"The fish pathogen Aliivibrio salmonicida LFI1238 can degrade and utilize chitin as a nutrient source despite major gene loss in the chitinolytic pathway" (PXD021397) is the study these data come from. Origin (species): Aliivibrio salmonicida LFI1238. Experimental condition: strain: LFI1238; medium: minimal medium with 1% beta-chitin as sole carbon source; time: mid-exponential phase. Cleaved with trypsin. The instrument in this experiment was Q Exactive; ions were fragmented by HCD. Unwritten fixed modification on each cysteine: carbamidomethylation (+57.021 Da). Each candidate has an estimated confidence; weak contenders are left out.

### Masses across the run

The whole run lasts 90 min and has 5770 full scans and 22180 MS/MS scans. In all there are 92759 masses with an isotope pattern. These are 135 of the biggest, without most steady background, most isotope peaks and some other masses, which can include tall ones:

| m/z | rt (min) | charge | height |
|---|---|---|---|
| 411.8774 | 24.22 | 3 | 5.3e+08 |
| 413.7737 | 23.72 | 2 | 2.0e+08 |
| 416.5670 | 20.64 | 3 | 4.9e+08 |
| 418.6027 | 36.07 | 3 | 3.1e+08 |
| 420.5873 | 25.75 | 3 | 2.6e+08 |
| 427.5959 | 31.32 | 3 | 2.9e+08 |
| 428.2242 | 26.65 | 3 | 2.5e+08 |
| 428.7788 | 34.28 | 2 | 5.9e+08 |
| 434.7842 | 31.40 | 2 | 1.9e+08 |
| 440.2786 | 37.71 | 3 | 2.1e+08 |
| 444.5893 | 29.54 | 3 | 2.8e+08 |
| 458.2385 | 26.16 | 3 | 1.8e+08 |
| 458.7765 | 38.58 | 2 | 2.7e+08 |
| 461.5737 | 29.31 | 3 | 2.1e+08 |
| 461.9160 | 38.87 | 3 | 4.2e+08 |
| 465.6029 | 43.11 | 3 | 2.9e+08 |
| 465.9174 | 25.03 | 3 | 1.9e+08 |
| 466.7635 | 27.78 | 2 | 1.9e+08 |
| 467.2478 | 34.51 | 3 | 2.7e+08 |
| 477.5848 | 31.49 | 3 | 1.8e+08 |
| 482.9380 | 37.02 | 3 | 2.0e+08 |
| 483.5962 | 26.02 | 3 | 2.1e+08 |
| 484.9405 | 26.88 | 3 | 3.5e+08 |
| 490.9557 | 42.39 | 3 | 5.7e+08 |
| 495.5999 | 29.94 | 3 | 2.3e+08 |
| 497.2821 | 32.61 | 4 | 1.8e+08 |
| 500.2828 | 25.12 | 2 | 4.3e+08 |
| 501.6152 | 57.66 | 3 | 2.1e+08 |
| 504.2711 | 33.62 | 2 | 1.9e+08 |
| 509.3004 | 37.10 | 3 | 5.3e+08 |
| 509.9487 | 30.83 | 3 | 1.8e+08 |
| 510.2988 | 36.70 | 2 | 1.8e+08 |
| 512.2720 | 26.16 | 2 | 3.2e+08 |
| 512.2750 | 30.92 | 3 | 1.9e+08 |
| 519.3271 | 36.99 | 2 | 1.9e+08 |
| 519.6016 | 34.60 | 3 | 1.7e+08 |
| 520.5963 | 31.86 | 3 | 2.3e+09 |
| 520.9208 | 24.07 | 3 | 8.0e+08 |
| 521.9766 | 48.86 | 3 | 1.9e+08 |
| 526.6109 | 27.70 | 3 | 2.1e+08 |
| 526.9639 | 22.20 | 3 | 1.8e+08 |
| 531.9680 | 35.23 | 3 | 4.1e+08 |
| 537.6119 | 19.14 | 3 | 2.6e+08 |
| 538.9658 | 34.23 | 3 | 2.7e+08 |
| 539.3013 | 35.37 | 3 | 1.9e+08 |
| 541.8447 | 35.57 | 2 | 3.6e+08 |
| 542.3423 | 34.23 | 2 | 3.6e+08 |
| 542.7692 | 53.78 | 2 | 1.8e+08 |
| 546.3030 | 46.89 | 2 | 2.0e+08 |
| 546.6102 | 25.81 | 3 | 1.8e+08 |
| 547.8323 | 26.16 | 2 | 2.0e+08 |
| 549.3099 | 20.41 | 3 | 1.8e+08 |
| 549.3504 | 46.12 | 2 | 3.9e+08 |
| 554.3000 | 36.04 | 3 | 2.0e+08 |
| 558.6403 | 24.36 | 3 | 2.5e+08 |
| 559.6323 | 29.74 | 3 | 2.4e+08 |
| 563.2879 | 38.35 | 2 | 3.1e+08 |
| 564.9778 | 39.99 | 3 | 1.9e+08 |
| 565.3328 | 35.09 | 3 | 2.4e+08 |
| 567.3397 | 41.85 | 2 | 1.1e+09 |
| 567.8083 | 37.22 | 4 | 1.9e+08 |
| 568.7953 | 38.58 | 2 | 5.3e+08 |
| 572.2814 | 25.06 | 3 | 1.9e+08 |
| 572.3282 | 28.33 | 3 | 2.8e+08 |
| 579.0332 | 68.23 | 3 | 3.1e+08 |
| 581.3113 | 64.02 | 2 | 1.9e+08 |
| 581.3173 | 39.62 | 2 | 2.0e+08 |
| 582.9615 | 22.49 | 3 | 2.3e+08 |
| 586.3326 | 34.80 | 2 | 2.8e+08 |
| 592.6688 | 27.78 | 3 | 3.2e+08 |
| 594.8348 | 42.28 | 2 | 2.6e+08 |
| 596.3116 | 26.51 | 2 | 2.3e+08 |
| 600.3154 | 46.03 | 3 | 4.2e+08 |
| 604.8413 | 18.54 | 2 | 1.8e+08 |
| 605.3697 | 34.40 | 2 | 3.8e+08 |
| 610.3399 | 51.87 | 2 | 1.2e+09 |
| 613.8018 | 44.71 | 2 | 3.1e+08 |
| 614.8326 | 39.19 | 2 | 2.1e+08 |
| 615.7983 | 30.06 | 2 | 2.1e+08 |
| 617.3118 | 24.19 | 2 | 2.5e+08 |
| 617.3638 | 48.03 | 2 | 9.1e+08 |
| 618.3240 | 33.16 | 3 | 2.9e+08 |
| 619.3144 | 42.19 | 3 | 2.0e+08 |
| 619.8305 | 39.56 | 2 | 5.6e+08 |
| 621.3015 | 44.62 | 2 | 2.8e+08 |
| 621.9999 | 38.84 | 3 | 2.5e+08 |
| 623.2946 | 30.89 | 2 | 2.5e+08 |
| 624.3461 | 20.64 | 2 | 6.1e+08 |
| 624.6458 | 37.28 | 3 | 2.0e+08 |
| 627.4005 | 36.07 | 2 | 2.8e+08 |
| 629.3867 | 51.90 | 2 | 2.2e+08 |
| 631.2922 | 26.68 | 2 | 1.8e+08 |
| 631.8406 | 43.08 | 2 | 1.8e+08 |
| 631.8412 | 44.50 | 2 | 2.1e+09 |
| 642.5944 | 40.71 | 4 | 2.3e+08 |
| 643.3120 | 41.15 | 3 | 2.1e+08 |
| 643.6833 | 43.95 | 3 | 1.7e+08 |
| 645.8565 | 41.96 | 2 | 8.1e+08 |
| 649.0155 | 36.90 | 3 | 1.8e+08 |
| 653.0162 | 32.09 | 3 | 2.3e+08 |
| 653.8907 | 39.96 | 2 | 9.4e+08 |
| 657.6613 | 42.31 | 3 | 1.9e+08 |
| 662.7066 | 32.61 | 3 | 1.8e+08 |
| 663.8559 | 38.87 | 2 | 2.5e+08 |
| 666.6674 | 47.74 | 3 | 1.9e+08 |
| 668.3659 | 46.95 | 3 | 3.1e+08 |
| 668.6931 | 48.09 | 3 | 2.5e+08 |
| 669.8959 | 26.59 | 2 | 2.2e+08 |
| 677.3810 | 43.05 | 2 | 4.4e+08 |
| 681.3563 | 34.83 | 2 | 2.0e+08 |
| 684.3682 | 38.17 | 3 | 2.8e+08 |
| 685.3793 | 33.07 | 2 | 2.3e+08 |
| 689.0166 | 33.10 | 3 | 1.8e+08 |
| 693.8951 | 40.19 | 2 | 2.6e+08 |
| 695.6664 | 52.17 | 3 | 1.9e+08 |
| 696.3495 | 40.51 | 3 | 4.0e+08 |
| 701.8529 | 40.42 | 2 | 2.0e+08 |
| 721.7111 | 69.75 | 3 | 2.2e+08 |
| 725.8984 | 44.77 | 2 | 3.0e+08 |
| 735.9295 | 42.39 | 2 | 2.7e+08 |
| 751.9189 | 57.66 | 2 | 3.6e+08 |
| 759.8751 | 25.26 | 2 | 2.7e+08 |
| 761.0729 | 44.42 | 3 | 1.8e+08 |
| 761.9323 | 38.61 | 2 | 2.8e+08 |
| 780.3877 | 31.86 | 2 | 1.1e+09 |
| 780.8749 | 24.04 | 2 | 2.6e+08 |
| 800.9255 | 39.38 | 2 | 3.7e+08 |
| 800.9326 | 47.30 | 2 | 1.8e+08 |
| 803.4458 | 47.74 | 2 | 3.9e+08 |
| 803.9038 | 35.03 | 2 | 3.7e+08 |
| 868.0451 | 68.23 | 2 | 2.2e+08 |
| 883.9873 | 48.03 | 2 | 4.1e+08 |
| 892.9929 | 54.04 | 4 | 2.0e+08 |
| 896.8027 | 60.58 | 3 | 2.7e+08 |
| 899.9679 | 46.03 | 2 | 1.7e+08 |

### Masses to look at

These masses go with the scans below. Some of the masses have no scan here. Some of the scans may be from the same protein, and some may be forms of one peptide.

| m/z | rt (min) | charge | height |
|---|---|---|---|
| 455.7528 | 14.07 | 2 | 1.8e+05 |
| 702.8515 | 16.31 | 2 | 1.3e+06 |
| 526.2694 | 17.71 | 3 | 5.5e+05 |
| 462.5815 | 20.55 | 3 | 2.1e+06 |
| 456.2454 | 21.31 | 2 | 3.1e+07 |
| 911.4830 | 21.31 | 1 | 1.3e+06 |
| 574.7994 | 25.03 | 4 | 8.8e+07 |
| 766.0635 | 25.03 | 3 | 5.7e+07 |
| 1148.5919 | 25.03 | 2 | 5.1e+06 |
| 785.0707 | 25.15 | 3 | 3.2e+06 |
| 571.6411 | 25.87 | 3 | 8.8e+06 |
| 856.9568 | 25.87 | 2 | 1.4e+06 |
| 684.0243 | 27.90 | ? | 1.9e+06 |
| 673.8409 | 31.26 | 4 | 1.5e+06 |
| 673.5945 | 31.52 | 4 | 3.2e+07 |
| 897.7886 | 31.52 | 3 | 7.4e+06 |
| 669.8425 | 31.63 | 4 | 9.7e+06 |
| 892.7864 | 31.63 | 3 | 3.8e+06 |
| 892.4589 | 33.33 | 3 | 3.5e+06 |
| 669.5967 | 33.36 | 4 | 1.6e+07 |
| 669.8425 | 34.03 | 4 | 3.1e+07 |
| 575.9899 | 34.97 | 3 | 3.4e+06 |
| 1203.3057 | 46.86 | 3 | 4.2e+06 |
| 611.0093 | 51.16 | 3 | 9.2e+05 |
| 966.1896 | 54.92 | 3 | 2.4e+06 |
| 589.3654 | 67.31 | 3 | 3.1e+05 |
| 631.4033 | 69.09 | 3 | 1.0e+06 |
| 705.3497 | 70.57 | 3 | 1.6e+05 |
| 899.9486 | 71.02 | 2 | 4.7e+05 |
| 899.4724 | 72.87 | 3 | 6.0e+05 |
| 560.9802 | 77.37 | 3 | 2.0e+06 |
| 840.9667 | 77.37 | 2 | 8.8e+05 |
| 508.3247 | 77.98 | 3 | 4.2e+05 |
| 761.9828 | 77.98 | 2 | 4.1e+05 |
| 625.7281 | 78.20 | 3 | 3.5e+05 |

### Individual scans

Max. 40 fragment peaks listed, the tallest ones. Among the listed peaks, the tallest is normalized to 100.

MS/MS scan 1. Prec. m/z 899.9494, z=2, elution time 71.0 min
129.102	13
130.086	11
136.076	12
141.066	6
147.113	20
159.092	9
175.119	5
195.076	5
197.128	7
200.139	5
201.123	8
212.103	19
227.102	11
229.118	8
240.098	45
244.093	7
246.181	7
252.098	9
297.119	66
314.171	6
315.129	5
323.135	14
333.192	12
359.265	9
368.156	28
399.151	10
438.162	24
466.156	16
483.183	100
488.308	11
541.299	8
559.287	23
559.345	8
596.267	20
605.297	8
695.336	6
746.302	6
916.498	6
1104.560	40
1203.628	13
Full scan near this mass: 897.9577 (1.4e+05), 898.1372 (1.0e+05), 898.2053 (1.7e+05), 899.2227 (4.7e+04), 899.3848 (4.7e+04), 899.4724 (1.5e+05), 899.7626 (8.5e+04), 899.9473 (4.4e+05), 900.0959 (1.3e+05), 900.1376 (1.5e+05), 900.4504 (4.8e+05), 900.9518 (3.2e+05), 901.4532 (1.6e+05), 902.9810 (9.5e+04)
Fragment matches: 147.113: y1, 333.192: y2, 559.287: y4, 129.102: y1-H2O, 130.086: y1-NH3, 159.092: Imm-W
Peptide call: QLPEGDSLTWLPEWK (0.60); another sequence or form (0.40)
Protein: Transcriptional regulator, response regulator (VSAL_II0650, B6ERS0), if the peptide is right

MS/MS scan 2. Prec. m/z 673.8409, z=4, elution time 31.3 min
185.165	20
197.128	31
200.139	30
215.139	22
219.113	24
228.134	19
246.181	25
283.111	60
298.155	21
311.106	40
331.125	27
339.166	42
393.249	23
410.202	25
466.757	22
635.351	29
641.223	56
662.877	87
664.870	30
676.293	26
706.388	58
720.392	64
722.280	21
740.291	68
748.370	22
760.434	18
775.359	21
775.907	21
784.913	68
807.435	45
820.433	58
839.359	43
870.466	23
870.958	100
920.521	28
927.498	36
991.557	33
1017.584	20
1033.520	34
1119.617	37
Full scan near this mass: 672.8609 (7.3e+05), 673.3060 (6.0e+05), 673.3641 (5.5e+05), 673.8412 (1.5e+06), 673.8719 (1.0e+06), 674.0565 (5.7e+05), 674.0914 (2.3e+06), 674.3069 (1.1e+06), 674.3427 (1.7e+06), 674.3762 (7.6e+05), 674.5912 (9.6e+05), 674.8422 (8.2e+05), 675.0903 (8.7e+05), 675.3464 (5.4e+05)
Fragment matches: 246.181: y2, 393.249: y3, 197.128: y3++, 760.434: y7, 1017.584: y9, 662.877: y12++, 720.392: y13++, 784.913: y14++, 820.433: y15++, 870.958: y16++, 927.498: y17++, 311.106: b2, 641.223: b5, 740.291: b6, 839.359: b7, 775.907: y14-H2O++, 676.293: b6-CH4SO, 722.280: b6-H2O, 775.359: b7-CH4SO, 283.111: a2, 215.139: internal IT, 331.125: internal SQD
Peptide call: M[Oxidation]YSQDVVITAEN[Deamidated]GLHTRPAAQFVK (0.99)
Protein: Phosphocarrier protein HPr (ptsH, B6EJR0)

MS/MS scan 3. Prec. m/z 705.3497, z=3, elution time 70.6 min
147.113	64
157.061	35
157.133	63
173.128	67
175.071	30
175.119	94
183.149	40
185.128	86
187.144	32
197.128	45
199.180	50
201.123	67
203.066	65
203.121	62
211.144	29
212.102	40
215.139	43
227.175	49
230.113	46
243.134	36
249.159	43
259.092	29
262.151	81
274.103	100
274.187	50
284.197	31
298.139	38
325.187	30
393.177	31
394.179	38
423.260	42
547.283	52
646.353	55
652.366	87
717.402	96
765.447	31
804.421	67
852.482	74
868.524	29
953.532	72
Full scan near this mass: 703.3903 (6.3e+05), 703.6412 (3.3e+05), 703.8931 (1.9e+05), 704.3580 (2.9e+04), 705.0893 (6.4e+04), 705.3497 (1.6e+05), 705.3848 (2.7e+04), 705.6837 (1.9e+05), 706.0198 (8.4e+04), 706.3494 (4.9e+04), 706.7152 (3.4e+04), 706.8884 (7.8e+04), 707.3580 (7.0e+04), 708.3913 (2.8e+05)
Fragment matches: 147.113: y1, 423.260: y3, 652.366: y5, 765.447: y6, 852.482: y7, 953.532: y8, 203.066: b2, 274.103: b3, 175.071: a2, 393.177: internal TQY
Peptide call: SDAMNSAIEELTSITQYLK (0.90)
Protein: Bifunctional chorismate mutase/prephenate dehydratase (pheA, B6EGD1)

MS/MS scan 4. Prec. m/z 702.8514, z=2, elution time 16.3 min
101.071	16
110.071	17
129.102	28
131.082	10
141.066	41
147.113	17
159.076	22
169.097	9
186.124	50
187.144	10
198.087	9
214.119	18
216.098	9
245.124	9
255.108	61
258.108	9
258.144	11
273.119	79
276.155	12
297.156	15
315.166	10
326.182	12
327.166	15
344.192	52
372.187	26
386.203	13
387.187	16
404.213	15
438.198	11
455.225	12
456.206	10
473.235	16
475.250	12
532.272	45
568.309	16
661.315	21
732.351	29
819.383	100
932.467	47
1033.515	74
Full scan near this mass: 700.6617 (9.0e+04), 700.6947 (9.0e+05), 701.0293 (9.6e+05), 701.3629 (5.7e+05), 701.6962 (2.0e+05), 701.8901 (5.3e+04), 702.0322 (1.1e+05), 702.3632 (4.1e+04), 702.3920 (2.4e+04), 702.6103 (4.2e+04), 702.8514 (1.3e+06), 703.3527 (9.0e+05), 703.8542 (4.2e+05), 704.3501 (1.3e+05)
Fragment matches: 147.113: y1, 276.155: y2, 404.213: y3, 475.250: y4, 532.272: y5, 661.315: y6, 732.351: y7, 819.383: y8, 932.467: y9, 1033.515: y10, 159.076: b2, 273.119: b3, 372.187: b4, 473.235: b5, 129.102: y1-H2O, 258.144: y2-H2O, 386.203: y3-H2O, 387.187: y3-NH3, 141.066: b2-H2O, 255.108: b3-H2O, 455.225: b5-H2O, 456.206: b5-NH3, 568.309: b6-H2O, 131.082: a2, 245.124: a3, 344.192: a4, 186.124: internal NV-CO, 198.087: internal TN-H2O, 214.119: internal NV, 216.098: internal TN, 258.108: internal QE, 297.156: internal TNV-H2O, 315.166: internal TNV, 101.071: Imm-Q
Peptide call: GTNVTISAEGAQEK (0.99)
Protein: Phosphocarrier protein HPr (ptsH, B6EJR0)

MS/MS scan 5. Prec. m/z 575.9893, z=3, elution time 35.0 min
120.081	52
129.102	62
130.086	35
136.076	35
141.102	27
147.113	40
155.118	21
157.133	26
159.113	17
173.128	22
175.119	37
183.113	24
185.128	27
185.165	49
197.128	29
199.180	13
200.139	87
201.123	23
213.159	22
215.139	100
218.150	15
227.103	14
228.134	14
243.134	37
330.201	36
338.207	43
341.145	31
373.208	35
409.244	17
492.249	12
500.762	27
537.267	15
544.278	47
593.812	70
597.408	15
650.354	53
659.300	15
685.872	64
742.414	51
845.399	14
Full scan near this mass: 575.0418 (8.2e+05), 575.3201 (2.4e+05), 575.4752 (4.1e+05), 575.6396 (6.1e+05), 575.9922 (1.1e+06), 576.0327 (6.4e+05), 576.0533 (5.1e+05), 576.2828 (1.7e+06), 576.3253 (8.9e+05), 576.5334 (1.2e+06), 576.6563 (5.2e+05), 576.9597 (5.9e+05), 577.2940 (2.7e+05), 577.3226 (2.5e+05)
Fragment matches: 175.119: y1, 330.201: y5++, 500.762: y8++, 544.278: y9++, 593.812: y10++, 650.354: y11++, 685.872: y12++, 742.414: y13++, 243.134: b2, 492.249: y8-NH3++, 338.207: b3-H2O, 409.244: b4-H2O, 215.139: a2, 157.133: internal LA-CO, 173.128: internal IS-CO, 183.113: internal IS-H2O, 185.128: internal LA, 185.165: internal IV-CO, 201.123: internal IS, 213.159: internal IV, 227.103: internal PE
Peptide call: EILAIVSPEDISQRR (0.99)
Protein: Putative acetyltransferase (VSAL_I0168, B6EPC5)

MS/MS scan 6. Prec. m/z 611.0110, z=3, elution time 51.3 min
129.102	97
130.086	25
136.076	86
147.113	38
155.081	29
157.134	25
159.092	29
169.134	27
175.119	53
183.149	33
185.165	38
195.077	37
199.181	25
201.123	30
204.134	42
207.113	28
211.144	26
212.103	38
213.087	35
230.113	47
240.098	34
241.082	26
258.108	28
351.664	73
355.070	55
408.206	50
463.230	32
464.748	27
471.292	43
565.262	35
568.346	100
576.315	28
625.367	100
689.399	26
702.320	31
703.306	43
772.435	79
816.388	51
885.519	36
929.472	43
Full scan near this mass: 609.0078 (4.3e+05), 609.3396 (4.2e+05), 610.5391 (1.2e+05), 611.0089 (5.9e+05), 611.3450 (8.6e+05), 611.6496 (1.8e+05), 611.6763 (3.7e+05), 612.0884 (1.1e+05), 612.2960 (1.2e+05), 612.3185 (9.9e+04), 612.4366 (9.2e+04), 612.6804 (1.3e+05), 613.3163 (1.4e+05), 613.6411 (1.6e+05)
Fragment matches: 147.113: y1, 204.134: y2, 471.292: y5, 568.346: y6, 625.367: y7, 772.435: y8, 885.519: y9, 258.108: b2, 129.102: y1-H2O, 130.086: y1-NH3, 240.098: b2-H2O, 241.082: b2-NH3, 565.262: b5-H2O, 702.320: b6-H2O, 703.306: b6-NH3, 351.664: b6-H2O++, 816.388: b7-NH3, 408.206: b7-H2O++, 929.472: b8-NH3, 464.748: b8-H2O++, 230.113: a2, 155.081: internal GP, 183.149: internal PL-CO, 211.144: internal PL, 463.230: internal PLDH, 576.315: internal PLDHL, 689.399: internal PLDHLL
Peptide call: QEPLDHLLIFGPPGLGK (0.99)
Protein: Holliday junction branch migration complex subunit RuvB (ruvB, B6EGJ4)

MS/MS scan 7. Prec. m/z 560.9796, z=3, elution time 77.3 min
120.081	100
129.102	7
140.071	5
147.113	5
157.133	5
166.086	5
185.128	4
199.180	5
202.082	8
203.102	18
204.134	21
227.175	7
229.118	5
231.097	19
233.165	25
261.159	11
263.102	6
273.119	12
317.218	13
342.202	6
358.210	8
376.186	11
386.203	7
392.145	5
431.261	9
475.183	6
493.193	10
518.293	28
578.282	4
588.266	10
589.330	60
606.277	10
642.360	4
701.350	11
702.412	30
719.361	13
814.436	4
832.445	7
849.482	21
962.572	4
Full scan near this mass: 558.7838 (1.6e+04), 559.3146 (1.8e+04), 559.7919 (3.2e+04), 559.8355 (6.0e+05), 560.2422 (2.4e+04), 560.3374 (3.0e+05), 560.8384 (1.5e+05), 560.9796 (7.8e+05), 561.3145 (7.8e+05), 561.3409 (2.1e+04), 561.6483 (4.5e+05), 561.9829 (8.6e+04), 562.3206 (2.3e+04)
Fragment matches: 147.113: y1, 204.134: y2, 317.218: y3, 431.261: y4, 518.293: y5, 589.330: y6, 702.412: y7, 849.482: y8, 962.572: y9, 231.097: b2, 493.193: b4, 606.277: b5, 719.361: b6, 832.445: b7, 129.102: y1-H2O, 475.183: b4-H2O, 588.266: b5-H2O, 701.350: b6-H2O, 814.436: b7-H2O, 203.102: a2, 578.282: a5, 157.133: internal LA-CO, 185.128: internal LA, 199.180: internal LL-CO, 202.082: internal SN, 227.175: internal LL, 229.118: internal DL, 233.165: internal LF-CO, 261.159: internal LF, 263.102: internal FD, 273.119: internal ASN, 342.202: internal DLL, 376.186: internal FDL, 386.203: internal LASN, 392.145: internal EFD, 120.081: Imm-F
Peptide call: TEFDLLLFLASNLGK (0.99)
Protein: Transcriptional regulator, response regulator (VSAL_II0650, B6ERS0)

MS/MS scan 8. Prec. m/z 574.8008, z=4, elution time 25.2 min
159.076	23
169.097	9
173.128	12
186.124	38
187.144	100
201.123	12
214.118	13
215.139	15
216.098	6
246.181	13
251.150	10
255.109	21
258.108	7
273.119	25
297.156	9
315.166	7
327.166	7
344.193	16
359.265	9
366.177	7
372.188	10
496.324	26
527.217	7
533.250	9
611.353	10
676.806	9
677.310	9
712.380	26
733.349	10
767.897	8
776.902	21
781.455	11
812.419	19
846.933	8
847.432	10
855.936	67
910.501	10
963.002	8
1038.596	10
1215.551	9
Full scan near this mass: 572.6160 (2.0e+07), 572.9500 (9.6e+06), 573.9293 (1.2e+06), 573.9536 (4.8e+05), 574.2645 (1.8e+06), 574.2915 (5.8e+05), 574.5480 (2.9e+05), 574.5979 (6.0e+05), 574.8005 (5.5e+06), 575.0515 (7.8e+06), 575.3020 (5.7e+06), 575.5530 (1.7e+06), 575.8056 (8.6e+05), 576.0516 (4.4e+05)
Relative to scan 4, the neutral mass is about 891.49 Da heavier. The peaks in common include scan 4's b2, b3 and b4. Shifted by that mass: that scan's y1 to 1038.596 (y9 here).
Fragment matches: 246.181: y2, 359.265: y3, 496.324: y4, 611.353: y5, 781.455: y7, 910.501: y8, 1038.596: y9, 712.380: y13++, 776.902: y14++, 812.419: y15++, 855.936: y16++, 963.002: y18++, 159.076: b2, 273.119: b3, 372.188: b4, 767.897: y14-H2O++, 846.933: y16-H2O++, 255.109: b3-H2O, 344.193: a4, 173.128: internal VT-CO, 186.124: internal NV-CO, 187.144: internal TI-CO, 201.123: internal VT, 214.118: internal NV, 215.139: internal TI, 216.098: internal TN, 251.150: internal HL, 258.108: internal QE, 297.156: internal TNV-H2O, 315.166: internal TNV, 366.177: internal DHL, 847.432: y16-H2O++ M+1
Peptide call: GTNVTISAEGAQEKEAVDHLVK (0.99)
Protein: Phosphocarrier protein HPr (ptsH, B6EJR0)

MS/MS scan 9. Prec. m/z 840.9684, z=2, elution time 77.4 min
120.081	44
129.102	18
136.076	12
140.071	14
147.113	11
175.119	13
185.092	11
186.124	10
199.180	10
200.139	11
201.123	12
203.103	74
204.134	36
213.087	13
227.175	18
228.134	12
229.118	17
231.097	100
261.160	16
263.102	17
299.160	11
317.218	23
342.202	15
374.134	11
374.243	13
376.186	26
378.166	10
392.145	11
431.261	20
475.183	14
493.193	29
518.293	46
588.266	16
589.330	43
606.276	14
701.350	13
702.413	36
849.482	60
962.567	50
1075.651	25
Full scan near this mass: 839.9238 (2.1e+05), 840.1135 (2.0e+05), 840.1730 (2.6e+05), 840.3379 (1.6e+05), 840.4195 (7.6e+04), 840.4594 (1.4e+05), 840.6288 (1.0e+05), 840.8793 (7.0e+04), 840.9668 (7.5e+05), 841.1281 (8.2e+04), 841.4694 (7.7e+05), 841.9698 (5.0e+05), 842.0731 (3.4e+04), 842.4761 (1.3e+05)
Same neutral mass as scan 7, in a different charge state and at about the same time. The peaks in common include scan 7's y2, y3, y4, y5, y6, y7, y8 and y9.
Fragment matches: 147.113: y1, 204.134: y2, 317.218: y3, 431.261: y4, 518.293: y5, 589.330: y6, 702.413: y7, 849.482: y8, 962.567: y9, 1075.651: y10, 231.097: b2, 378.166: b3, 493.193: b4, 606.276: b5, 129.102: y1-H2O, 186.124: y2-H2O, 213.087: b2-H2O, 475.183: b4-H2O, 588.266: b5-H2O, 701.350: b6-H2O, 203.103: a2, 199.180: internal LL-CO, 200.139: internal NL-CO, 201.123: internal DL-CO, 227.175: internal LL, 228.134: internal NL, 229.118: internal DL, 261.160: internal LF, 263.102: internal FD, 342.202: internal DLL, 374.134: internal EFD-H2O, 374.243: internal LLF, 376.186: internal FDL, 392.145: internal EFD, 120.081: Imm-F
Peptide call: TEFDLLLFLASNLGK (0.99)
Protein: Transcriptional regulator, response regulator (VSAL_II0650, B6ERS0)

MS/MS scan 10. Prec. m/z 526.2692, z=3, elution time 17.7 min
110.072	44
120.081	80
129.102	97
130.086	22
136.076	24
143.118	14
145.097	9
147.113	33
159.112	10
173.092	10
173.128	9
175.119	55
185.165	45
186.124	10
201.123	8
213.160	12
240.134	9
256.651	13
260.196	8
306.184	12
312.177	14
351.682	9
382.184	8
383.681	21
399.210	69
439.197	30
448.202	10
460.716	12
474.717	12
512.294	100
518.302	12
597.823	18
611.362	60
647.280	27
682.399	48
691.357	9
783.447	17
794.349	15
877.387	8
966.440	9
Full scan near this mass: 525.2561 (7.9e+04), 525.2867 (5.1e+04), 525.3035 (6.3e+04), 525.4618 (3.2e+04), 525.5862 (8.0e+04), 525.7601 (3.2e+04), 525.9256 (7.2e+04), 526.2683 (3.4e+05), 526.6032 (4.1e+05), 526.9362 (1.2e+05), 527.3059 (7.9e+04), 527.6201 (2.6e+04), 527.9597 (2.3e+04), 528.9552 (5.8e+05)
Fragment matches: none
Peptide call: none found

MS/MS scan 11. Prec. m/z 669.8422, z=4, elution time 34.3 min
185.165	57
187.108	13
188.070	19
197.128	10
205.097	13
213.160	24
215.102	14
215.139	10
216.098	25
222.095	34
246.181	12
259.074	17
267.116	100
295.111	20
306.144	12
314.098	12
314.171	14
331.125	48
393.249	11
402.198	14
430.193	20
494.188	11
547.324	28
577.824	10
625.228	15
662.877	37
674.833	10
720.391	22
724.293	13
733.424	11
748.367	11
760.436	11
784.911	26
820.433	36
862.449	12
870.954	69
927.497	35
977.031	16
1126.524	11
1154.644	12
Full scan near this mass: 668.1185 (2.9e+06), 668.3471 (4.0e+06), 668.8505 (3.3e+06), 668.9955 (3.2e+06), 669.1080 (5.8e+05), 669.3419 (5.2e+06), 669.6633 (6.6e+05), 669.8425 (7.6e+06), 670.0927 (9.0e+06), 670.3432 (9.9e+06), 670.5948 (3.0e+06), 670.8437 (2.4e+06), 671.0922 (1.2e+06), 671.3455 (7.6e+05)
Against scan 2, this peptide measures about 15.99 Da lighter. Recurring here: that scan's y3++, y7, y12++, y13++, y14++, y15++, y16++ and y17++. Moved by the same mass: scan 2's b2 to 295.111, b5 to 625.228, b6 to 724.293.
Fragment matches: 246.181: y2, 393.249: y3, 197.128: y3++, 760.436: y7, 1154.644: y10, 577.824: y10++, 662.877: y12++, 720.391: y13++, 784.911: y14++, 820.433: y15++, 870.954: y16++, 927.497: y17++, 977.031: y18++, 295.111: b2, 625.228: b5, 724.293: b6, 862.449: y16-NH3++, 267.116: a2, 185.165: internal VI-CO, 187.108: internal DV-CO, 213.160: internal VI, 215.102: internal DV, 215.139: internal IT, 216.098: internal SQ, 314.171: internal DVV, 331.125: internal SQD, 430.193: internal SQDV, 494.188: internal YSQD
Peptide call: MYSQDVVITAEN[Deamidated]GLHTRPAAQFVK (0.99)
Protein: Phosphocarrier protein HPr (ptsH, B6EJR0)

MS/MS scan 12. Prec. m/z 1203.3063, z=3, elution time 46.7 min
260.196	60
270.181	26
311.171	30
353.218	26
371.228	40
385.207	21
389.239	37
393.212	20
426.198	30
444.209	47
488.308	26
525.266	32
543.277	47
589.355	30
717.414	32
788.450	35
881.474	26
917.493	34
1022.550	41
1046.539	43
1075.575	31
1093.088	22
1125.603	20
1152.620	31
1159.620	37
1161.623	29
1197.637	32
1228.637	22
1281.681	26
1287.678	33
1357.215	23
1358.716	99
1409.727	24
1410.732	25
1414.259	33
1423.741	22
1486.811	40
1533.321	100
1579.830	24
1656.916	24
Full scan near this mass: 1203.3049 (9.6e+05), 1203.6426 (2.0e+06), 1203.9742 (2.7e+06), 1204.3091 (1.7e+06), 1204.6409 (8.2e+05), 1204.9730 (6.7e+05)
Fragment matches: 1533.321: y27++, 444.209: b5, 543.277: b6, 1125.603: y19-H2O++, 1161.623: y20-NH3++, 426.198: b5-H2O, 525.266: b6-H2O, 1197.637: precursor-NH3+++, 353.218: internal LEK-H2O, 371.228: internal LEK
Peptide call: TTSGPVLEKAGDLAALLTNLEENDILFIDEIHR (0.55); another sequence or form (0.45)
Protein: Holliday junction branch migration complex subunit RuvB (ruvB, B6EGJ4), if the peptide is right

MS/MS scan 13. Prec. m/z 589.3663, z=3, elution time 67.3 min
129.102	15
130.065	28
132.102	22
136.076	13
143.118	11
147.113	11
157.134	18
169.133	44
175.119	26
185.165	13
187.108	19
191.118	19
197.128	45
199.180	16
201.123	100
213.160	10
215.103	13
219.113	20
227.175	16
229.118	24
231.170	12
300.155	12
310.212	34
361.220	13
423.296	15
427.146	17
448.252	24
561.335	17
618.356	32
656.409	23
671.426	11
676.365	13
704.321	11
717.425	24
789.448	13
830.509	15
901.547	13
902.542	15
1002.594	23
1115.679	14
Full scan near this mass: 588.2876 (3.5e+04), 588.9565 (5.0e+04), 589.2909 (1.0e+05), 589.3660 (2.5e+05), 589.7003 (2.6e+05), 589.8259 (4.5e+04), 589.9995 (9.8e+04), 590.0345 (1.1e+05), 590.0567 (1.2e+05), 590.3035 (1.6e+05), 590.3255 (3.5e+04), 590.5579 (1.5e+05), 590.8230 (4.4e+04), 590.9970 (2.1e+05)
Fragment matches: 147.113: y1, 618.356: y5, 717.425: y6, 830.509: y7, 901.547: y8, 1002.594: y9, 1115.679: y10, 671.426: y12++, 229.118: b2, 129.102: y1-H2O, 201.123: a2, 310.212: internal IPV, 423.296: internal IPVI
Peptide call: DIPVILLTALVSIRDK (0.99)
Protein: Transcriptional regulator, response regulator (VSAL_II0650, B6ERS0)
Likely also present: EAEDLLSQFGDHLILDLSSVR/4 at m/z 590.06, with 175.119: y1, 361.220: y3, 448.252: y4, 561.335: y5, 676.365: y6, 789.448: y7

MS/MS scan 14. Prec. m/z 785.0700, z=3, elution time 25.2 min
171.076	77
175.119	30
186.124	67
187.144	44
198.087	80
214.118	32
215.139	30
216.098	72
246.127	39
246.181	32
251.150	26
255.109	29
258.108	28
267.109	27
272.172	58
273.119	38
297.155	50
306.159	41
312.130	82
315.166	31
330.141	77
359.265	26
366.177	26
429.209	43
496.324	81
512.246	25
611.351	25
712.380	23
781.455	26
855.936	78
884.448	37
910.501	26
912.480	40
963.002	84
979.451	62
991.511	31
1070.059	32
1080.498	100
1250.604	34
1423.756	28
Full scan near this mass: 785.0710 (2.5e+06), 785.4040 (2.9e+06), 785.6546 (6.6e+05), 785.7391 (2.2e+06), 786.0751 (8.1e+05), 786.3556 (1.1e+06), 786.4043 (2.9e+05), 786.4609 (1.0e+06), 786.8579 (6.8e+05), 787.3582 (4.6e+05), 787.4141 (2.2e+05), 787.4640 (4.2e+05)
Fragment matches: none
Peptide call: unassigned

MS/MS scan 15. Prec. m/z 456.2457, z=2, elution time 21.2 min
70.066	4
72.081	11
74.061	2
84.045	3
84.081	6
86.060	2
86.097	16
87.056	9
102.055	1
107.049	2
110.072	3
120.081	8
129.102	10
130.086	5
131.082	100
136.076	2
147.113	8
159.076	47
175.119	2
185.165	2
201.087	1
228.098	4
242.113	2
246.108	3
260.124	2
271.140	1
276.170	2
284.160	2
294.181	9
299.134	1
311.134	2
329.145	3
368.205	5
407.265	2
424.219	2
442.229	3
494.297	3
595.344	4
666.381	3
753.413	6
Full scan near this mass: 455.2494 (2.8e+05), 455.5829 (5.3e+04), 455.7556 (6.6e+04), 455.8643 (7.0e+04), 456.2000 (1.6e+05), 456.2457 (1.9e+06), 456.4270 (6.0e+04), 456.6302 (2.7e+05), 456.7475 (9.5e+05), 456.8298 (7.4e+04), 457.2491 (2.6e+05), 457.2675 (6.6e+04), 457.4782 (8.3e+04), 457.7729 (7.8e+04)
Fragment matches: 147.113: y1, 294.181: y2, 407.265: y3, 494.297: y4, 595.344: y5, 666.381: y6, 753.413: y7, 159.076: b2, 246.108: b3, 129.102: y1-H2O, 130.086: y1-NH3, 276.170: y2-H2O, 368.205: y7-H2O++, 228.098: b3-H2O, 299.134: b4-H2O, 131.082: a2, 242.113: internal SAT-H2O, 260.124: internal SAT, 74.061: Imm-T, 84.081: Imm-K-NH3, 86.097: Imm-L/I, 120.081: Imm-F
Peptide call: SASATSLFK (0.99)
Protein: Phosphocarrier protein HPr (ptsH, B6EJR0)

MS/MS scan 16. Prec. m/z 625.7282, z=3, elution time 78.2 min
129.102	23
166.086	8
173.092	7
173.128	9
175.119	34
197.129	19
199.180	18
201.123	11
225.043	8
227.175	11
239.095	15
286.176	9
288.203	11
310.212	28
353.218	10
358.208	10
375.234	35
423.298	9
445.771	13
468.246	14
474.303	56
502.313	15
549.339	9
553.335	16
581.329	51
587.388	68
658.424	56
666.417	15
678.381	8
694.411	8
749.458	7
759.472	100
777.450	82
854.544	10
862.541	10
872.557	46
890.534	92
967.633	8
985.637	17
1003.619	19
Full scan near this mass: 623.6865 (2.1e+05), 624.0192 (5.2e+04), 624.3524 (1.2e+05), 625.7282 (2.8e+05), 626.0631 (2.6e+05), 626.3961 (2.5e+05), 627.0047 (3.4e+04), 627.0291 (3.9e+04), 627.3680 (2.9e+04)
Fragment matches: 175.119: y1, 288.203: y2, 375.234: y3, 474.303: y4, 587.388: y5, 658.424: y6, 759.472: y7, 872.557: y8, 985.637: y9, 353.218: b3, 468.246: b4, 581.329: b5, 678.381: b6, 777.450: b7, 890.534: b8, 445.771: b8++, 1003.619: b9, 502.313: b9++, 358.208: y3-NH3, 854.544: y8-H2O, 967.633: y9-H2O, 197.129: a2, 553.335: a5, 749.458: a7, 862.541: a8, 173.092: internal TA, 173.128: internal SI-CO, 199.180: internal IL-CO, 201.123: internal SI, 227.175: internal IL, 286.176: internal LTA, 310.212: internal IPV, 423.298: internal IPVI
Peptide call: [Gln->pyro-Glu]-QIKDIPVILLTALVSIR (0.99)
Protein: Transcriptional regulator, response regulator (VSAL_II0650, B6ERS0)

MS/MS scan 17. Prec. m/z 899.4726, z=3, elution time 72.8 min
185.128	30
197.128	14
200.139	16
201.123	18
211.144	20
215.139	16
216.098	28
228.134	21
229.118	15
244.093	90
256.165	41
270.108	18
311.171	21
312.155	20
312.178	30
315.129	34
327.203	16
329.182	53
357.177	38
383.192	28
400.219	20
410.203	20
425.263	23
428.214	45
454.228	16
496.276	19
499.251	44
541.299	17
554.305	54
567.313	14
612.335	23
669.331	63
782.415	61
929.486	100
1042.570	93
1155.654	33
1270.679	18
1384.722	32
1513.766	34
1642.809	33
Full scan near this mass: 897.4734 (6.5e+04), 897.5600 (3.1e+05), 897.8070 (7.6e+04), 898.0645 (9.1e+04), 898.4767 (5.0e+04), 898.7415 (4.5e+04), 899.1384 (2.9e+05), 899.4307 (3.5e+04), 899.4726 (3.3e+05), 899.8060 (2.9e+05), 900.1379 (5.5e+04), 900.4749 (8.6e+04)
Fragment matches: 312.178: y2, 425.263: y3, 554.305: y4, 669.331: y5, 782.415: y6, 929.486: y7, 1042.570: y8, 1155.654: y9, 1270.679: y10, 1384.722: y11, 1513.766: y12, 1642.809: y13, 244.093: b3, 357.177: b4, 428.214: b5, 499.251: b6, 612.335: b7, 410.203: b5-H2O, 216.098: a3, 329.182: a4, 400.219: a5, 185.128: internal LA, 197.128: internal LT-H2O, 200.139: internal NL-CO, 201.123: internal DL-CO, 215.139: internal LT, 228.134: internal NL, 229.118: internal DL, 256.165: internal LAA
Peptide call: AGDLAALLTNLEENDILFIDEIHR with an M+1 precursor (0.98)
Protein: Holliday junction branch migration complex subunit RuvB (ruvB, B6EGJ4)

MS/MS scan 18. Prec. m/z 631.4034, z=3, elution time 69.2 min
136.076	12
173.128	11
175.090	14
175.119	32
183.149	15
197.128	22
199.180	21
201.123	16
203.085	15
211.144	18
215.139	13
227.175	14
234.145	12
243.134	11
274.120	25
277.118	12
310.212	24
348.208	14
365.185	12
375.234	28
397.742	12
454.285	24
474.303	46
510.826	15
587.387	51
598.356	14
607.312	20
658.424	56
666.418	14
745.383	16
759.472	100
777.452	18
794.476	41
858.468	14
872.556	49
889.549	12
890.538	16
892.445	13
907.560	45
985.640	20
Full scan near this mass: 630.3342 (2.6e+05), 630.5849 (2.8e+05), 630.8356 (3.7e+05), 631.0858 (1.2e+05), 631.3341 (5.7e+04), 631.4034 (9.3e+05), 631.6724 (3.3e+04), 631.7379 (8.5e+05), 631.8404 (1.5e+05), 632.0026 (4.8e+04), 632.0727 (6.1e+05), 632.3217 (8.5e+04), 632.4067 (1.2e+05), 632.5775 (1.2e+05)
Compared with scan 16, the neutral mass is about 17.03 Da heavier. Recurring here: scan 16's y1, y3, y4, y5, y6, y7, y8 and y9. Shifted by that mass, divided by the ion's charge: scan 16's b5 to 598.356, b7 to 794.476, b8 to 907.560, b8++ to 454.285, b9++ to 510.826.
Fragment matches: 175.119: y1, 375.234: y3, 474.303: y4, 587.387: y5, 658.424: y6, 759.472: y7, 872.556: y8, 985.640: y9, 598.356: b5, 348.208: b6++, 794.476: b7, 397.742: b7++, 907.560: b8, 454.285: b8++, 510.826: b9++, 777.452: b7-NH3, 889.549: b8-H2O, 890.538: b8-NH3, 173.128: internal SI-CO, 183.149: internal IP-CO, 197.128: internal PV, 199.180: internal IL-CO, 201.123: internal SI, 211.144: internal IP, 215.139: internal LT, 227.175: internal IL, 310.212: internal IPV
Peptide call: QIKDIPVILLTALVSIR (0.99)
Protein: Transcriptional regulator, response regulator (VSAL_II0650, B6ERS0)
Likely also present: AMAALLSGETPLLSTGLGEVLEMSK/4 at m/z 630.34, with 203.085: b2, 234.145: y2, 274.120: b3, 365.185: y3, 607.312: y5, 892.445: y8

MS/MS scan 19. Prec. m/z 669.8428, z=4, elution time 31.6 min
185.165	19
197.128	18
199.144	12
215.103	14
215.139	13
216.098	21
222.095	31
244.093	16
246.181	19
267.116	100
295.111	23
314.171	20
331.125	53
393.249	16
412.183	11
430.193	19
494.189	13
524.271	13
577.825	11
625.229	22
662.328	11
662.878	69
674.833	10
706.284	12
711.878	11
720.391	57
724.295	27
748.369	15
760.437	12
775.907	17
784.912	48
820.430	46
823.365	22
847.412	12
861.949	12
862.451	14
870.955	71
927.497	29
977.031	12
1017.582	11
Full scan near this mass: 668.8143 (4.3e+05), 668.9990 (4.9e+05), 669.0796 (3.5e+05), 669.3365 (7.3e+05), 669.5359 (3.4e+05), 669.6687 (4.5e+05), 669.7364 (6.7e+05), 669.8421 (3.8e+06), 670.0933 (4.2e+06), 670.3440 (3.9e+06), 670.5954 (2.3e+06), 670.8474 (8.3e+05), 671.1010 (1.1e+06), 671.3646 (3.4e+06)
Same precursor as scan 11, but 3 min earlier. The peaks in common include scan 11's y10++, y12++, y13++, y14++, y15++, y16++, y17++ and y18++.
Fragment matches: 246.181: y2, 393.249: y3, 197.128: y3++, 760.437: y7, 1017.582: y9, 577.825: y10++, 662.878: y12++, 720.391: y13++, 784.912: y14++, 820.430: y15++, 870.955: y16++, 927.497: y17++, 977.031: y18++, 295.111: b2, 625.229: b5, 724.295: b6, 823.365: b7, 711.878: y13-NH3++, 775.907: y14-H2O++, 861.949: y16-H2O++, 706.284: b6-H2O, 267.116: a2, 199.144: internal VV, 215.103: internal DV, 215.139: internal IT, 216.098: internal SQ, 244.093: internal QD, 314.171: internal DVV, 331.125: internal SQD, 430.193: internal SQDV, 494.189: internal YSQD, 862.451: y16-H2O++ M+1
Peptide call: MYSQDVVITAEN[Deamidated]GLHTRPAAQFVK (0.99)
Protein: Phosphocarrier protein HPr (ptsH, B6EJR0)

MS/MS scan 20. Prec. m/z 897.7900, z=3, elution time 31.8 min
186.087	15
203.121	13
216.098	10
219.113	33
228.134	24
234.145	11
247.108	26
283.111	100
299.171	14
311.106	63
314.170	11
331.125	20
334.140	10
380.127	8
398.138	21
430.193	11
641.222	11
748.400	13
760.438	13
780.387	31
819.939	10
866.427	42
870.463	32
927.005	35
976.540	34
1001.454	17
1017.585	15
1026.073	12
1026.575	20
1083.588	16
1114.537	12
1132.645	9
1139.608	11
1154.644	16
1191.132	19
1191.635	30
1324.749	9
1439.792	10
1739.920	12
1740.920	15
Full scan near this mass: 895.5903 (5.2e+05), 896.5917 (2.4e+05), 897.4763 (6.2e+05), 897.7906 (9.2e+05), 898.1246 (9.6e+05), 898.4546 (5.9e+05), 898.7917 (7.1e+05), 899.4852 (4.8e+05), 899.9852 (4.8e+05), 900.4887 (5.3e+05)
Compared with scan 2, this peptide measures about 0.99 Da lighter. Recurring here: that scan's b2, b5, y7 and y9. Shifted by that mass, divided by the ion's charge: scan 2's y15++ to 819.939, y16++ to 870.463, y17++ to 927.005.
Fragment matches: 760.438: y7, 1017.585: y9, 1154.644: y10, 1324.749: y12, 819.939: y15++, 1739.920: y16, 870.463: y16++, 927.005: y17++, 976.540: y18++, 1026.073: y19++, 1083.588: y20++, 1191.132: y22++, 311.106: b2, 398.138: b3, 641.222: b5, 247.108: b2-CH4SO, 334.140: b3-CH4SO, 380.127: b3-H2O, 283.111: a2, 216.098: internal SQ, 314.170: internal DVV, 331.125: internal SQD, 430.193: internal SQDV, 1026.575: y19++ M+1, 1191.635: y22++ M+1, 1740.920: y16 M+1
Peptide call: M[Oxidation]YSQDVVITAENGLHTRPAAQFVK (0.99)
Protein: Phosphocarrier protein HPr (ptsH, B6EJR0)

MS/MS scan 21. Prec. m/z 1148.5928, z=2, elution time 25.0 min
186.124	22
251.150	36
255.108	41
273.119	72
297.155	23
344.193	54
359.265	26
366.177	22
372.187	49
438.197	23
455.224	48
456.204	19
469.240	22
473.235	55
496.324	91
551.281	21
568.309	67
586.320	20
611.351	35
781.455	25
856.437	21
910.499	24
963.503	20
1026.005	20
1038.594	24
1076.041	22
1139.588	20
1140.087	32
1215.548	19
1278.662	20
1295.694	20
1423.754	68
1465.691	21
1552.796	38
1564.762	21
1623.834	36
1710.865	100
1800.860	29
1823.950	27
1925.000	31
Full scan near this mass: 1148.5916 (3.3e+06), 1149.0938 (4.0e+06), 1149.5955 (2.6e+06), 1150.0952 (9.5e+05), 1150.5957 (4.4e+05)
The same neutral mass as scan 8, in a different charge state and at about the same time. Shared peaks include that scan's b3, b4, y3, y4, y5, y7, y8 and y9.
Fragment matches: 359.265: y3, 496.324: y4, 611.351: y5, 781.455: y7, 910.499: y8, 1038.594: y9, 1295.694: y11, 1423.754: y13, 1552.796: y14, 1623.834: y15, 1710.865: y16, 1823.950: y17, 1925.000: y18, 273.119: b3, 372.187: b4, 473.235: b5, 586.320: b6, 1800.860: b18, 1026.005: b20++, 1278.662: y11-NH3, 255.108: b3-H2O, 455.224: b5-H2O, 456.204: b5-NH3, 568.309: b6-H2O, 344.193: a4, 1139.588: precursor-H2O++, 1140.087: precursor-NH3++, 251.150: internal HL, 366.177: internal DHL
Peptide call: GTNVTISAEGAQEKEAVDHLVK (0.99)
Protein: Phosphocarrier protein HPr (ptsH, B6EJR0)

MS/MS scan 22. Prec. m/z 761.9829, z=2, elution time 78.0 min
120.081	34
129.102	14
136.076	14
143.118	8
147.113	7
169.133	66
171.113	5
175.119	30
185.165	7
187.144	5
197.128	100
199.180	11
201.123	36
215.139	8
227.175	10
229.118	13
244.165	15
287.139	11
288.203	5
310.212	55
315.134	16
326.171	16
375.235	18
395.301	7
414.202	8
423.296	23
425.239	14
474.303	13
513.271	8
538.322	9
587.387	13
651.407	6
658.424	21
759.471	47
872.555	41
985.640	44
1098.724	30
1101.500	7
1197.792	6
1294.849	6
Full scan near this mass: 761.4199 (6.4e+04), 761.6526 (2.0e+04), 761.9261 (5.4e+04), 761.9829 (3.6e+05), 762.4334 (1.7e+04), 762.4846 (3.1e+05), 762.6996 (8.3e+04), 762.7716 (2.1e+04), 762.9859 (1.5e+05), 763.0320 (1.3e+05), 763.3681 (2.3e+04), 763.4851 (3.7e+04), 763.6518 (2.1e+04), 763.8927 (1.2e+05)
Compared with scan 13, this peptide measures about 243.13 Da lighter. Shared peaks include that scan's b2. Shifted by that mass: scan 13's y5 to 375.235 (y3 here), y6 to 474.303 (y4 here), y7 to 587.387 (y5 here), y8 to 658.424 (y6 here), y9 to 759.471 (y7 here).
Fragment matches: 175.119: y1, 288.203: y2, 375.235: y3, 474.303: y4, 587.387: y5, 658.424: y6, 759.471: y7, 872.555: y8, 985.640: y9, 1098.724: y10, 1197.792: y11, 1294.849: y12, 229.118: b2, 326.171: b3, 425.239: b4, 538.322: b5, 651.407: b6, 201.123: a2, 169.133: internal PV-CO, 187.144: internal LT-CO, 197.128: internal PV, 199.180: internal IL-CO, 215.139: internal LT, 227.175: internal IL, 310.212: internal IPV, 423.296: internal IPVI
Peptide call: DIPVILLTALVSIR (0.99)
Protein: Transcriptional regulator, response regulator (VSAL_II0650, B6ERS0)

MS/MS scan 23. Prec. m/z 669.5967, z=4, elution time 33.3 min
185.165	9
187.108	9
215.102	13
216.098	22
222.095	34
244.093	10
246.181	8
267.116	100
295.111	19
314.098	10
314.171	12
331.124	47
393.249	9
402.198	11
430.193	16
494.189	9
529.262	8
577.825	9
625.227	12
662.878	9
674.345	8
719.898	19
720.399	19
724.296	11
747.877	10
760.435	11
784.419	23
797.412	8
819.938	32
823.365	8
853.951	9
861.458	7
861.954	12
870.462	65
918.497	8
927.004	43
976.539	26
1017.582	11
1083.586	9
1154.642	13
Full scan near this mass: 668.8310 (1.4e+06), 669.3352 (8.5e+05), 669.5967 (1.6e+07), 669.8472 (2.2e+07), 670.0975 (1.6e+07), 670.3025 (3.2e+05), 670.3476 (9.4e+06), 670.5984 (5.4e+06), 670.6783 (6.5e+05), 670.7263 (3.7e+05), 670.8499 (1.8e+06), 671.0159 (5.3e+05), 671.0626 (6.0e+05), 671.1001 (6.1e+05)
Compared with scan 11, the neutral mass is about 0.98 Da lighter. The peaks in common include scan 11's b5, b6, y2, y3, y7, y10, y10++ and y12++. Shifted by that mass, divided by the ion's charge: scan 11's y13++ to 719.898, y14++ to 784.419, y15++ to 819.938, y16++ to 870.462, y17++ to 927.004.
Fragment matches: 246.181: y2, 393.249: y3, 760.435: y7, 1017.582: y9, 1154.642: y10, 577.825: y10++, 662.878: y12++, 719.898: y13++, 784.419: y14++, 819.938: y15++, 870.462: y16++, 927.004: y17++, 976.539: y18++, 1083.586: y20++, 295.111: b2, 625.227: b5, 724.296: b6, 823.365: b7, 861.458: y16-H2O++, 861.954: y16-NH3++, 918.497: y17-NH3++, 267.116: a2, 187.108: internal DV-CO, 215.102: internal DV, 216.098: internal SQ, 244.093: internal QD, 314.171: internal DVV, 331.124: internal SQD, 430.193: internal SQDV, 494.189: internal YSQD, 720.399: y13++ M+1
Peptide call: MYSQDVVITAENGLHTRPAAQFVK (0.99)
Protein: Phosphocarrier protein HPr (ptsH, B6EJR0)

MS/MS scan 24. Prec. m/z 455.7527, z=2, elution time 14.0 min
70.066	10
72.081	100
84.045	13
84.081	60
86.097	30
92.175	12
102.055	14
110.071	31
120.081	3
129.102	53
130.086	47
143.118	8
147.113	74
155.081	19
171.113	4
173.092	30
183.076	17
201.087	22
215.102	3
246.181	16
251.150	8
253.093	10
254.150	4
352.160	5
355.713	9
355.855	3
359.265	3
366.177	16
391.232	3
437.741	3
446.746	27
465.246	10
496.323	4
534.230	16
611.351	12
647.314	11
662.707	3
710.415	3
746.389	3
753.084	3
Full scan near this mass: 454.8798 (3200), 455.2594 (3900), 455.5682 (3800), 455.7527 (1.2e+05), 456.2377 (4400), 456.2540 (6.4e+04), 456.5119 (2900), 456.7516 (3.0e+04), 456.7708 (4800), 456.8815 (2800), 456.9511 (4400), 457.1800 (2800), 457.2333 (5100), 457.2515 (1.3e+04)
Relative to scan 21, this peptide measures about 1385.68 Da lighter. Shared peaks include that scan's y3, y4 and y5.
Fragment matches: 147.113: y1, 246.181: y2, 359.265: y3, 496.323: y4, 611.351: y5, 710.415: y6, 355.713: y6++, 391.232: y7++, 201.087: b2, 129.102: y1-H2O, 130.086: y1-NH3, 183.076: b2-H2O, 534.230: b5-H2O, 647.314: b6-H2O, 746.389: b7-H2O, 102.055: a1, 173.092: a2, 446.746: precursor-H2O++, 143.118: internal AV-CO, 171.113: internal AV, 215.102: internal VD, 251.150: internal HL, 253.093: internal DH, 352.160: internal VDH, 366.177: internal DHL, 465.246: internal VDHL, 72.081: Imm-V, 84.045: Imm-E-H2O, 84.081: Imm-K-NH3, 86.097: Imm-L/I, 110.071: Imm-H
Peptide call: EAVDHLVK (0.99)
Protein: Phosphocarrier protein HPr (ptsH, B6EJR0)

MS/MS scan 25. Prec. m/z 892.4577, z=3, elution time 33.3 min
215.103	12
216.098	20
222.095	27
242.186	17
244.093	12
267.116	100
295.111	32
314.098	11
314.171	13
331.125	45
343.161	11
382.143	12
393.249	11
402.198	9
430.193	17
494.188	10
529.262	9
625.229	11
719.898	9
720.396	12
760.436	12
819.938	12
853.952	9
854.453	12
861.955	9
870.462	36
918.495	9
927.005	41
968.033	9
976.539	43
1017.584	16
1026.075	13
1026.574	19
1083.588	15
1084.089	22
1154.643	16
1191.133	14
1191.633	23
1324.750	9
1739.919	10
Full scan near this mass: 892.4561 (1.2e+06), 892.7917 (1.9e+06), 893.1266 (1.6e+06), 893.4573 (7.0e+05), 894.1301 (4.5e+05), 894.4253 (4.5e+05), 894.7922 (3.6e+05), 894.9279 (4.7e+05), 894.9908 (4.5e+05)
Same neutral mass as scan 23, in a different charge state and at about the same time. Recurring here: that scan's y9, y10, y13++, y15++, y16++, y17++, y18++ and y20++.
Fragment matches: 393.249: y3, 760.436: y7, 1017.584: y9, 1154.643: y10, 1324.750: y12, 719.898: y13++, 819.938: y15++, 1739.919: y16, 870.462: y16++, 927.005: y17++, 976.539: y18++, 1026.075: y19++, 1083.588: y20++, 1191.133: y22++, 295.111: b2, 382.143: b3, 625.229: b5, 861.955: y16-NH3++, 918.495: y17-NH3++, 968.033: y18-NH3++, 267.116: a2, 215.103: internal DV, 216.098: internal SQ, 244.093: internal QD, 314.171: internal DVV, 331.125: internal SQD, 343.161: internal QDV, 430.193: internal SQDV, 494.188: internal YSQD, 720.396: y13++ M+1, 1026.574: y19++ M+1, 1084.089: y20++ M+1, 1191.633: y22++ M+1
Peptide call: MYSQDVVITAENGLHTRPAAQFVK (0.99)
Protein: Phosphocarrier protein HPr (ptsH, B6EJR0)

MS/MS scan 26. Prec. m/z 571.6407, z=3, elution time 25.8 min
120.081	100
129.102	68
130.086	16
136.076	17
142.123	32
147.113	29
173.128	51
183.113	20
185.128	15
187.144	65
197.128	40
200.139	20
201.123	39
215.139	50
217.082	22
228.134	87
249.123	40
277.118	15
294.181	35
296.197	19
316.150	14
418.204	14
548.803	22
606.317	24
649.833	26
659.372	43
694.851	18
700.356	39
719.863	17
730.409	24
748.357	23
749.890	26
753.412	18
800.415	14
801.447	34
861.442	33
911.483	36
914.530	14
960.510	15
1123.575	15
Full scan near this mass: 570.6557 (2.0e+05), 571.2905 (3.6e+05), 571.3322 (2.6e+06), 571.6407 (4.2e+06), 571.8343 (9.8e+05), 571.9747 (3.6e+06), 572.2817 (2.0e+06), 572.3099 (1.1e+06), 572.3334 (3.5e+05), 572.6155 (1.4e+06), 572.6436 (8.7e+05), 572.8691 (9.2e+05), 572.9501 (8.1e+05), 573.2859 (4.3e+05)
Compared with scan 15, the neutral mass is about 801.42 Da heavier. Shared peaks include scan 15's y1, y2 and y7.
Fragment matches: 147.113: y1, 294.181: y2, 753.412: y7, 911.483: y9, 548.803: y11++, 606.317: y12++, 649.833: y13++, 700.356: y14++, 749.890: y15++, 800.415: y16++, 215.139: b2, 129.102: y1-H2O, 130.086: y1-NH3, 197.128: b2-H2O, 296.197: b3-H2O, 187.144: a2, 173.128: internal TV-CO, 183.113: internal TV-H2O, 201.123: internal TV, 120.081: Imm-F
Peptide call: ITVTSN[Deamidated]GKSASATSLFK (0.99)
Protein: Phosphocarrier protein HPr (ptsH, B6EJR0)

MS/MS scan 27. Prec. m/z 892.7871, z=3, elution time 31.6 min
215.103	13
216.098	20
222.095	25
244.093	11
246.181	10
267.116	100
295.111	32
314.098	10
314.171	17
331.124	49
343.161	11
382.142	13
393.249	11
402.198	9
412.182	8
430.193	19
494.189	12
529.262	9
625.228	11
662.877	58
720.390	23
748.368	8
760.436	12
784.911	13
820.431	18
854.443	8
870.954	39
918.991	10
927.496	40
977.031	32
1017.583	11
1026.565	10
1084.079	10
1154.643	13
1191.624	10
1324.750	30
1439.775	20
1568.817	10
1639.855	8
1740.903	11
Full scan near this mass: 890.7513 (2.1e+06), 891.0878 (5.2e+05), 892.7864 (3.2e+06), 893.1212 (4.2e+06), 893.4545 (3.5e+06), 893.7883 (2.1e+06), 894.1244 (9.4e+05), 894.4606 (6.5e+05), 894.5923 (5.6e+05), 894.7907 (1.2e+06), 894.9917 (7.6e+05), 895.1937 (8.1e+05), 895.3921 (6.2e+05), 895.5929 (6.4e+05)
Same neutral mass as scan 11, at another charge, but 3 min earlier. Recurring here: scan 11's y10, y12++, y13++, y14++, y15++, y16++, y17++ and y18++.
Fragment matches: 246.181: y2, 393.249: y3, 760.436: y7, 1017.583: y9, 1154.643: y10, 1324.750: y12, 662.877: y12++, 1439.775: y13, 720.390: y13++, 1568.817: y14, 784.911: y14++, 1639.855: y15, 820.431: y15++, 1740.903: y16, 870.954: y16++, 927.496: y17++, 977.031: y18++, 1026.565: y19++, 1084.079: y20++, 1191.624: y22++, 295.111: b2, 382.142: b3, 625.228: b5, 918.991: y17-NH3++, 267.116: a2, 215.103: internal DV, 216.098: internal SQ, 244.093: internal QD, 314.171: internal DVV, 331.124: internal SQD, 343.161: internal QDV, 430.193: internal SQDV, 494.189: internal YSQD
Peptide call: MYSQDVVITAEN[Deamidated]GLHTRPAAQFVK (0.99)
Protein: Phosphocarrier protein HPr (ptsH, B6EJR0)

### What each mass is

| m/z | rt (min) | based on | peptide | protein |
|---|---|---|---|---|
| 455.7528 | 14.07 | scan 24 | EAVDHLVK | ptsH |
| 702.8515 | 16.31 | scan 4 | GTNVTISAEGAQEK | ptsH |
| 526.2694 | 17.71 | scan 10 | unlabelled | - |
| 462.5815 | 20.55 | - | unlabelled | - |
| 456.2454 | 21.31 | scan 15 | SASATSLFK | ptsH |
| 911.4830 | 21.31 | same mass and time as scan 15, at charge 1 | SASATSLFK | ptsH |
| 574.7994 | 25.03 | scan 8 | GTNVTISAEGAQEKEAVDHLVK | ptsH |
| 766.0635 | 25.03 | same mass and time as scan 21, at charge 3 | GTNVTISAEGAQEKEAVDHLVK | ptsH |
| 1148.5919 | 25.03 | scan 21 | GTNVTISAEGAQEKEAVDHLVK | ptsH |
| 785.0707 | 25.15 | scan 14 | unlabelled | - |
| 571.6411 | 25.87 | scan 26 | ITVTSN[Deamidated]GKSASATSLFK | ptsH |
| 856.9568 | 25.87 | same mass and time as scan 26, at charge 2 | ITVTSN[Deamidated]GKSASATSLFK | ptsH |
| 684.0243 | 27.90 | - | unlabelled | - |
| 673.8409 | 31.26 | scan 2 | M[Oxidation]YSQDVVITAEN[Deamidated]GLHTRPAAQFVK | ptsH |
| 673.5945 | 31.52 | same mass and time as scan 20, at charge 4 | M[Oxidation]YSQDVVITAENGLHTRPAAQFVK | ptsH |
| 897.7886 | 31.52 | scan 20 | M[Oxidation]YSQDVVITAENGLHTRPAAQFVK | ptsH |
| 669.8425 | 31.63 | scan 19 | MYSQDVVITAEN[Deamidated]GLHTRPAAQFVK | ptsH |
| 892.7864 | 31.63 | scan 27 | MYSQDVVITAEN[Deamidated]GLHTRPAAQFVK | ptsH |
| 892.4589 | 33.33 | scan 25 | MYSQDVVITAENGLHTRPAAQFVK | ptsH |
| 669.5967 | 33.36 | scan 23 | MYSQDVVITAENGLHTRPAAQFVK | ptsH |
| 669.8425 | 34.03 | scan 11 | MYSQDVVITAEN[Deamidated]GLHTRPAAQFVK | ptsH |
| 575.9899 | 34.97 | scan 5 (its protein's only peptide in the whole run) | EILAIVSPEDISQRR | Putative acetyltransferase (B6EPC5) (rests on one peptide) |
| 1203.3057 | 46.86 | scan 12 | TTSGPVLEKAGDLAALLTNLEENDILFIDEIHR (uncertain) | ruvB, if the peptide is right |
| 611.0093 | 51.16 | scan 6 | QEPLDHLLIFGPPGLGK | ruvB |
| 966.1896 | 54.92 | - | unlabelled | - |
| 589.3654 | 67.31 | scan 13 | DIPVILLTALVSIRDK | Transcriptional regulator, response regulator (B6ERS0) |
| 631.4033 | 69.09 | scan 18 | QIKDIPVILLTALVSIR | Transcriptional regulator, response regulator (B6ERS0) |
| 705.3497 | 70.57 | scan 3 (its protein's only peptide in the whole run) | SDAMNSAIEELTSITQYLK | pheA (rests on one peptide) |
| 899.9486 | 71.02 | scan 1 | QLPEGDSLTWLPEWK (uncertain) | Transcriptional regulator, response regulator (B6ERS0), if the peptide is right |
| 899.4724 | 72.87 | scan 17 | AGDLAALLTNLEENDILFIDEIHR with an M+1 precursor | ruvB |
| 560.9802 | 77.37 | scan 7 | TEFDLLLFLASNLGK | Transcriptional regulator, response regulator (B6ERS0) |
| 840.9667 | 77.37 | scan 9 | TEFDLLLFLASNLGK | Transcriptional regulator, response regulator (B6ERS0) |
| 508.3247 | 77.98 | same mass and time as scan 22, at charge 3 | DIPVILLTALVSIR | Transcriptional regulator, response regulator (B6ERS0) |
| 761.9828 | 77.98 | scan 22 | DIPVILLTALVSIR | Transcriptional regulator, response regulator (B6ERS0) |
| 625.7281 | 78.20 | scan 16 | [Gln->pyro-Glu]-QIKDIPVILLTALVSIR | Transcriptional regulator, response regulator (B6ERS0) |

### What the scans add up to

- Scans 2, 4, 8, 11, 15, 19, 20, 21, 23, 24, 25, 26 and 27: 6 peptides of Phosphocarrier protein HPr (ptsH, B6EJR0). These scans cover residues 1-24, 33-49 and 58-79 of its 85 residues.
- Scans 6 and 17: 2 peptides of Holliday junction branch migration complex subunit RuvB (ruvB, B6EGJ4). These scans cover residues 54-70 and 96-119 of its 337 residues. Scan 12 may belong here too.
- Scans 7, 9, 13, 16, 18 and 22: 4 peptides of Transcriptional regulator, response regulator (VSAL_II0650, B6ERS0). These scans cover residues 50-68 and 136-150 of its 201 residues. Scan 1 may belong here too.